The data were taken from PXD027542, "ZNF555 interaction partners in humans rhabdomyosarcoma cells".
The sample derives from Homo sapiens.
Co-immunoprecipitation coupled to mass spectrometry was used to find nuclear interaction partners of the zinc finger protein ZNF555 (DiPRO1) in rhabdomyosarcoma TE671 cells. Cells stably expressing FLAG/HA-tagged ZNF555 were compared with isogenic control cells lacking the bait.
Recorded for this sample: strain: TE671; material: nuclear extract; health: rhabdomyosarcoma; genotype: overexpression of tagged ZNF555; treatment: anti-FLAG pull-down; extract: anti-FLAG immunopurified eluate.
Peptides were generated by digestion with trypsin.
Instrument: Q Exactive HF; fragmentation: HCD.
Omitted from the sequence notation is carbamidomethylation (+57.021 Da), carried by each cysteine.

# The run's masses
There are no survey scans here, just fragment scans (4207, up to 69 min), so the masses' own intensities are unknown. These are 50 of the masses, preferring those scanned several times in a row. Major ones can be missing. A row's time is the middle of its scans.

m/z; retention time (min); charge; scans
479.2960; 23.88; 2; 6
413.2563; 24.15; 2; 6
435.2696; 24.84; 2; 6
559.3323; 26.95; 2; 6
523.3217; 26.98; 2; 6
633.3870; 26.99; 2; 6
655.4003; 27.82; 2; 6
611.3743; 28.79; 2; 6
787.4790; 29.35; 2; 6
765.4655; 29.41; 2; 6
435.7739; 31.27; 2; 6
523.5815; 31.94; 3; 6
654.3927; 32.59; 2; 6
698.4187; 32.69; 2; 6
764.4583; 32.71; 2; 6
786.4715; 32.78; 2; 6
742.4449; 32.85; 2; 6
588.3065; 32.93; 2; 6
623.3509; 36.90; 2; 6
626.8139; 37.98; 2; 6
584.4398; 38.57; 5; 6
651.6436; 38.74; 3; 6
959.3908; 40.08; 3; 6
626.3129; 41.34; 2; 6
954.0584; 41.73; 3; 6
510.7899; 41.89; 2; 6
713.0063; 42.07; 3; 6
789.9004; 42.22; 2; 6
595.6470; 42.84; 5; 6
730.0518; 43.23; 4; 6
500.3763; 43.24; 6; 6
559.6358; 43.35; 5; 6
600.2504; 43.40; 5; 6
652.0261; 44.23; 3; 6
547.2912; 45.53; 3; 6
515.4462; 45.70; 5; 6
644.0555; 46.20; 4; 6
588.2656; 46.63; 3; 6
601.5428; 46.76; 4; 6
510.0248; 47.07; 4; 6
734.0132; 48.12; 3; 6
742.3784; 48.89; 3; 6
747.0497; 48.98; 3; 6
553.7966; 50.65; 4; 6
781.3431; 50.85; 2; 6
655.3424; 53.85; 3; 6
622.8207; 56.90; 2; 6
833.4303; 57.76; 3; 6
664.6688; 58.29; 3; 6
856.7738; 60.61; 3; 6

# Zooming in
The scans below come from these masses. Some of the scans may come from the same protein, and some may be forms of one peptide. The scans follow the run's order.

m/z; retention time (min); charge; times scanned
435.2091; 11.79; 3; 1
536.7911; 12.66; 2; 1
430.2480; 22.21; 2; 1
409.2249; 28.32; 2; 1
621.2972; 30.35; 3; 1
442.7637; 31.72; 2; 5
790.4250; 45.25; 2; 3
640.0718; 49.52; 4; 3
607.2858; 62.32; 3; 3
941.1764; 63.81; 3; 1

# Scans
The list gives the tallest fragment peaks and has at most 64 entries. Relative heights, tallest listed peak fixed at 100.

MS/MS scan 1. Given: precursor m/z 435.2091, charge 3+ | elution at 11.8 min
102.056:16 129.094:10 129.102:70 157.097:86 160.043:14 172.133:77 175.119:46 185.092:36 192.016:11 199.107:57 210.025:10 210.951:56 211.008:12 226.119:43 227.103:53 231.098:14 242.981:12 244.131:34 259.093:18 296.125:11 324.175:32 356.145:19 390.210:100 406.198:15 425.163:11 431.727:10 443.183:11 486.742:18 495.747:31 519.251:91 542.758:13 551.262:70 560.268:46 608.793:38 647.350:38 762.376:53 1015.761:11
Candidate sequences:
1) SPEEVDKESQR (almost certain, 99%)
Fragment matches: 102.056 immonium E; 157.097 a2; 175.119 y1; 185.092 b2; 199.107 int(PE-CO); 227.103 int(PE); 231.098 int(EE-CO); 244.131 int(DK); 259.093 int(EE); 296.125 b3-H2O; 324.175 y5^2; 356.145 int(PEE); 390.210 y3; 406.198 y10^3; 425.163 b4-H2O; 443.183 b4; 486.742 y8-H2O^2; 495.747 y8^2; 519.251 y4; 551.262 y9-H2O^2; 560.268 y9^2; 608.793 y10^2; 647.350 y5; 762.376 y6

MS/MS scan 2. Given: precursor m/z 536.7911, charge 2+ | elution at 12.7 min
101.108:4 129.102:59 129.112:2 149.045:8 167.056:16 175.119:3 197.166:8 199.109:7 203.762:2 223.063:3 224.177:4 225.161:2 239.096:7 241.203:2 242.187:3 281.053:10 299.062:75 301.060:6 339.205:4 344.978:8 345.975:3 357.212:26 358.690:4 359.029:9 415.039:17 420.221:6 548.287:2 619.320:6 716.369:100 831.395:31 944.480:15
Candidate sequences:
1) KLDPAQSASR (almost certain, 99%)
Fragment matches: 101.108 a1; 175.119 y1; 224.177 b2-H2O; 225.161 b2-NH3; 242.187 b2; 339.205 b3-H2O; 357.212 b3; 358.690 y7^2; 420.221 y4; 548.287 y5; 619.320 y6; 716.369 y7; 831.395 y8; 944.480 y9

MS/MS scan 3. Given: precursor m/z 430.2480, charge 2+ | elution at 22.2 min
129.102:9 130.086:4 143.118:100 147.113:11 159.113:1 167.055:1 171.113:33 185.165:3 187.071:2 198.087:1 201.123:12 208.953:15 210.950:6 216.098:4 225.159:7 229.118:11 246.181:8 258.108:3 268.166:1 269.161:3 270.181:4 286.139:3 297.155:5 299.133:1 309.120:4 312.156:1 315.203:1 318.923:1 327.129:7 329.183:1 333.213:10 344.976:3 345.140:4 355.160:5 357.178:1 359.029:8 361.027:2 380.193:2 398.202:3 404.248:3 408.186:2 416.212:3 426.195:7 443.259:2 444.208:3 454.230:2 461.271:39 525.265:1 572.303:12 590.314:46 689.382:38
Candidate sequences:
1) GLVEGASVK (almost certain, 99%)
Fragment matches: 129.102 y1-H2O; 130.086 y1-NH3; 143.118 a2; 147.113 y1; 171.113 b2; 187.071 int(EG); 198.087 int(GAS-H2O); 201.123 int(VE-CO); 216.098 int(GAS); 229.118 int(VE); 246.181 y2; 258.108 int(EGA); 270.181 b3; 286.139 int(VEG); 315.203 y3-H2O; 333.213 y3; 345.140 int(EGAS); 357.178 int(VEGA); 404.248 y4; 443.259 y5-H2O; 461.271 y5; 572.303 y6-H2O; 590.314 y6; 689.382 y7

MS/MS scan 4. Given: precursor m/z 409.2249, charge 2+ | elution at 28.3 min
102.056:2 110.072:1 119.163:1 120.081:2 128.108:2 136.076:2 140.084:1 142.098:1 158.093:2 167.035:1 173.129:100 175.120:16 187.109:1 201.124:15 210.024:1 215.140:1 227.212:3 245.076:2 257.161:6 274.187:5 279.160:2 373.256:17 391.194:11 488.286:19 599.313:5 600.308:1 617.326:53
Candidate sequences:
1) SLEDVVR (almost certain, 99%)
Fragment matches: 102.056 immonium E; 158.093 y1-NH3; 173.129 a2; 175.120 y1; 201.124 b2; 245.076 int(ED); 257.161 y2-NH3; 274.187 y2; 373.256 y3; 488.286 y4; 599.313 y5-H2O; 617.326 y5

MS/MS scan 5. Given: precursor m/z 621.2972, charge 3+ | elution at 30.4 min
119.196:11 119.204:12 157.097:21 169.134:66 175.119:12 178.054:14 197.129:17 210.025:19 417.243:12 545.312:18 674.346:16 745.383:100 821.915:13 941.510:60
Candidate sequences:
1) SPSDSSTASTPVAEQIER (highly likely, 90%)
Fragment matches: 157.097 a2; 169.134 int(PV-CO); 175.119 y1; 197.129 int(PV); 417.243 y3; 545.312 y4; 674.346 y5; 745.383 y6; 941.510 y8

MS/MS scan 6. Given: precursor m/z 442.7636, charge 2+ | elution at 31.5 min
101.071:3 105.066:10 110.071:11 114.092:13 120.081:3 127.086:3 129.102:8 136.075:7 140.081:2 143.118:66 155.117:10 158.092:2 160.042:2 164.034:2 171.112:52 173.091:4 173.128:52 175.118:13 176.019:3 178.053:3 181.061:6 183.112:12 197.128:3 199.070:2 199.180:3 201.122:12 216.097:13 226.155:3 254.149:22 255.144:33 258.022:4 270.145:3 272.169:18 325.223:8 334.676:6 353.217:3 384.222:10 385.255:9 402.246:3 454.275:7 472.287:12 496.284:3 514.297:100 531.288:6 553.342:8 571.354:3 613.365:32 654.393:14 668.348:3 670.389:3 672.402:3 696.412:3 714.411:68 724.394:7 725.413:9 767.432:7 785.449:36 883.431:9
Candidate sequences:
1) ATVVEIPR (highly likely, 95%)
Fragment matches: 158.092 y1-NH3; 173.091 b2; 175.118 y1; 254.149 b3-H2O; 255.144 y2-NH3; 272.169 y2; 353.217 b4-H2O; 385.255 y3; 496.284 y4-H2O; 514.297 y4

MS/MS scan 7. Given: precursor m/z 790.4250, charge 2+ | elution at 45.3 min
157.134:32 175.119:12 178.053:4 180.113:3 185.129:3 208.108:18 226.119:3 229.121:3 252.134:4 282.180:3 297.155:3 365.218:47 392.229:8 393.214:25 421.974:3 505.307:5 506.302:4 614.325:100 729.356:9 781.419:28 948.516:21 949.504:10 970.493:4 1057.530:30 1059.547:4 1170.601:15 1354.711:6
Candidate sequences:
1) QPAIISQLDPVNER (almost certain, 99%)
Fragment matches: 157.134 int(AI-CO); 175.119 y1; 185.129 int(AI); 208.108 b2-H2O; 226.119 b2; 282.180 int(PAI); 297.155 b3; 392.229 b4-H2O; 393.214 b4-NH3; 505.307 b5-H2O; 506.302 b5-NH3; 614.325 y5; 729.356 y6; 781.419 prec-H2O^2; 948.516 b9-H2O; 949.504 b9-NH3; 970.493 y8; 1057.530 y9; 1170.601 y10

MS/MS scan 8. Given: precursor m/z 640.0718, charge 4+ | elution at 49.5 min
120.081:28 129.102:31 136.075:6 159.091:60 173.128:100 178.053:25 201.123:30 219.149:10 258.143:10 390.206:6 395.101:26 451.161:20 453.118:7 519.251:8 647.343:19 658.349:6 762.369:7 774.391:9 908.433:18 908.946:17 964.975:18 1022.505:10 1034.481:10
Relative to scan 1, this peptide measures about 1253.65 Da heavier. Recurring here: scan 1's y3, y4, y5 and y6.
Candidate sequences:
1) SLGAWNLENLRSPEEVDKESQR (highly likely, 90%)
Fragment matches: 159.091 immonium W; 173.128 a2; 201.123 b2; 258.143 b3; 390.206 y3; 519.251 y4; 647.343 y5; 762.369 y6; 908.433 y15^2; 964.975 y16^2

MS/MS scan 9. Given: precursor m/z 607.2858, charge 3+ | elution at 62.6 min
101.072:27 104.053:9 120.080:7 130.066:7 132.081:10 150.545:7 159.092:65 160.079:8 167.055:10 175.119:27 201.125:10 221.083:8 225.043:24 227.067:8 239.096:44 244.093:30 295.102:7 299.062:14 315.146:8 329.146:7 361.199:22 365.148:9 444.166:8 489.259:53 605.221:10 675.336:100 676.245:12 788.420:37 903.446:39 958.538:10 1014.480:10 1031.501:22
Candidate sequences:
1) MTDQEAIQDLWQWR (almost certain, 99%)
Fragment matches: 101.072 immonium Q; 104.053 immonium M; 159.092 immonium W; 175.119 y1; 244.093 int(DQ); 315.146 int(WQ); 329.146 int(QEA); 361.199 y2; 489.259 y3; 605.221 b5; 675.336 y4; 788.420 y5; 903.446 y6; 1014.480 y7-NH3; 1031.501 y7

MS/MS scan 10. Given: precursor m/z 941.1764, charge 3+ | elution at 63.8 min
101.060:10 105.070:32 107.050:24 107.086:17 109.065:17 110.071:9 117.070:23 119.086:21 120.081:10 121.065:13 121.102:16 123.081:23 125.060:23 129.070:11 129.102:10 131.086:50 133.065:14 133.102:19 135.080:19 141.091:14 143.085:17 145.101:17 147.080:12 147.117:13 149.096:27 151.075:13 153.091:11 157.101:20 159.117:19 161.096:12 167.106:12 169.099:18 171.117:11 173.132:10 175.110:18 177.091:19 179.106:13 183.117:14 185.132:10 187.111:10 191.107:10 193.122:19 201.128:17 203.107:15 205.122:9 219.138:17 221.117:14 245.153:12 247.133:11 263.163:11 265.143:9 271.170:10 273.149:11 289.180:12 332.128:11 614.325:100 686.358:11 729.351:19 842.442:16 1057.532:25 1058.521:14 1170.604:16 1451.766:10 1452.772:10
Compared with scan 7, this peptide measures about 1241.67 Da heavier. Recurring here: that scan's y5, y6, y9 and y10.
Candidate sequences:
1) AAMEALVVEVTKQPAIISQLDPVNER (highly likely, 90%)
Fragment matches: 614.325 y5; 686.358 b7; 729.351 y6; 842.442 y7; 1057.532 y9; 1170.604 y10; 1451.766 y13; 1452.772 y13+i

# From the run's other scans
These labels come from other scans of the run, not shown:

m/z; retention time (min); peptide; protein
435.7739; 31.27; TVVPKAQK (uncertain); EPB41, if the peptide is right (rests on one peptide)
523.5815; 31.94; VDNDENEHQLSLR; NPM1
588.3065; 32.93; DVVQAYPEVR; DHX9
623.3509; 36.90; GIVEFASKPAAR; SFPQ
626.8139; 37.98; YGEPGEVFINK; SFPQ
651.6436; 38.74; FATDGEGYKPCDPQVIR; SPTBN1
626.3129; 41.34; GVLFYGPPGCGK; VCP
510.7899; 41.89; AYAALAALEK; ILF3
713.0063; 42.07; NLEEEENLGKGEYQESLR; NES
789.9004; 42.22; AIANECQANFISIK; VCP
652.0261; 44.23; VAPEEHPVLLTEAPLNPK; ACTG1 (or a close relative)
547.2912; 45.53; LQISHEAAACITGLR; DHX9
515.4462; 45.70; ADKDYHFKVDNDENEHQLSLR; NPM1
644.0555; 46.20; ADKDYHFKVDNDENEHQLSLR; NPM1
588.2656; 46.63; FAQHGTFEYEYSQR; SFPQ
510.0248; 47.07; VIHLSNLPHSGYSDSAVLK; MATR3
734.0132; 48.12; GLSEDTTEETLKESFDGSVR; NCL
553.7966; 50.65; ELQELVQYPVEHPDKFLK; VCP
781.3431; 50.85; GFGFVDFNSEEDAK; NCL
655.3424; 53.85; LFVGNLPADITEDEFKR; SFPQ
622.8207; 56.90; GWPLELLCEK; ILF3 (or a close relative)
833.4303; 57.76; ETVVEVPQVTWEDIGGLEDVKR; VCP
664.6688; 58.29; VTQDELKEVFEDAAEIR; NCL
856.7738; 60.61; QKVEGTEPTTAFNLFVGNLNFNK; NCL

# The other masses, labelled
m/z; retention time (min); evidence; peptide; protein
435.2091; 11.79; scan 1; SPEEVDKESQR; NES
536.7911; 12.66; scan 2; KLDPAQSASR; SPTAN1
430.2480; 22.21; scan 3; GLVEGASVK; NES
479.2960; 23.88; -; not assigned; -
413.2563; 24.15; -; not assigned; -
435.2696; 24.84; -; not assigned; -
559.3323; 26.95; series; probably a PEG-type polymer or detergent, in a series with steps of C2H4O; -
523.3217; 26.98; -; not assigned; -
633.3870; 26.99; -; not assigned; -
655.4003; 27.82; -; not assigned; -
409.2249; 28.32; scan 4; SLEDVVR; EIF3A (or a close relative)
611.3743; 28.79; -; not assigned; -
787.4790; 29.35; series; probably a PEG-type polymer or detergent, in a series with steps of C2H4O; -
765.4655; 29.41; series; probably a PEG-type polymer or detergent, in a series with steps of C2H4O; -
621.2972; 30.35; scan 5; SPSDSSTASTPVAEQIER; DBN1
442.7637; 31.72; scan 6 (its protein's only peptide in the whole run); ATVVEIPR; WDR87 (rests on one peptide)
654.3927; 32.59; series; probably a PEG-type polymer or detergent, in a series with steps of C2H4O; -
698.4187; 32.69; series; probably a PEG-type polymer or detergent, in a series with steps of C2H4O; -
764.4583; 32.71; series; probably a PEG-type polymer or detergent, in a series with steps of C2H4O; -
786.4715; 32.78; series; probably a PEG-type polymer or detergent, in a series with steps of C2H4O; -
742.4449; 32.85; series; probably a PEG-type polymer or detergent, in a series with steps of C2H4O; -
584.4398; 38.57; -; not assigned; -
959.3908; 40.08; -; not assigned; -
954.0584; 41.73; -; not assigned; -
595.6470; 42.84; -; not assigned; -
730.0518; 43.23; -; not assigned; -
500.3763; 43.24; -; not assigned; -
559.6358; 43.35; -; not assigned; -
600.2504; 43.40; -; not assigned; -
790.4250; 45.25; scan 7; QPAIISQLDPVNER; DHX9
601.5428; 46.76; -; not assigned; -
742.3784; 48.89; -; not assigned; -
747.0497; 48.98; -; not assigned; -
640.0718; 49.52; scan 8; SLGAWNLENLRSPEEVDKESQR; NES
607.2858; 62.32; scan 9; MTDQEAIQDLWQWR; NPM1
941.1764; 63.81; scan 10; AAMEALVVEVTKQPAIISQLDPVNER; DHX9

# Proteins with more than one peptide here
- Scans 1, 3 and 8: 3 peptides of Nestin (NES, P48681). These scans cover residues 894-915 and 1024-1032 of its 1621 residues.
- Scans 7 and 10: 2 peptides of ATP-dependent RNA helicase A (DHX9, Q08211). These scans cover residues 1105-1130 of its 1270 residues.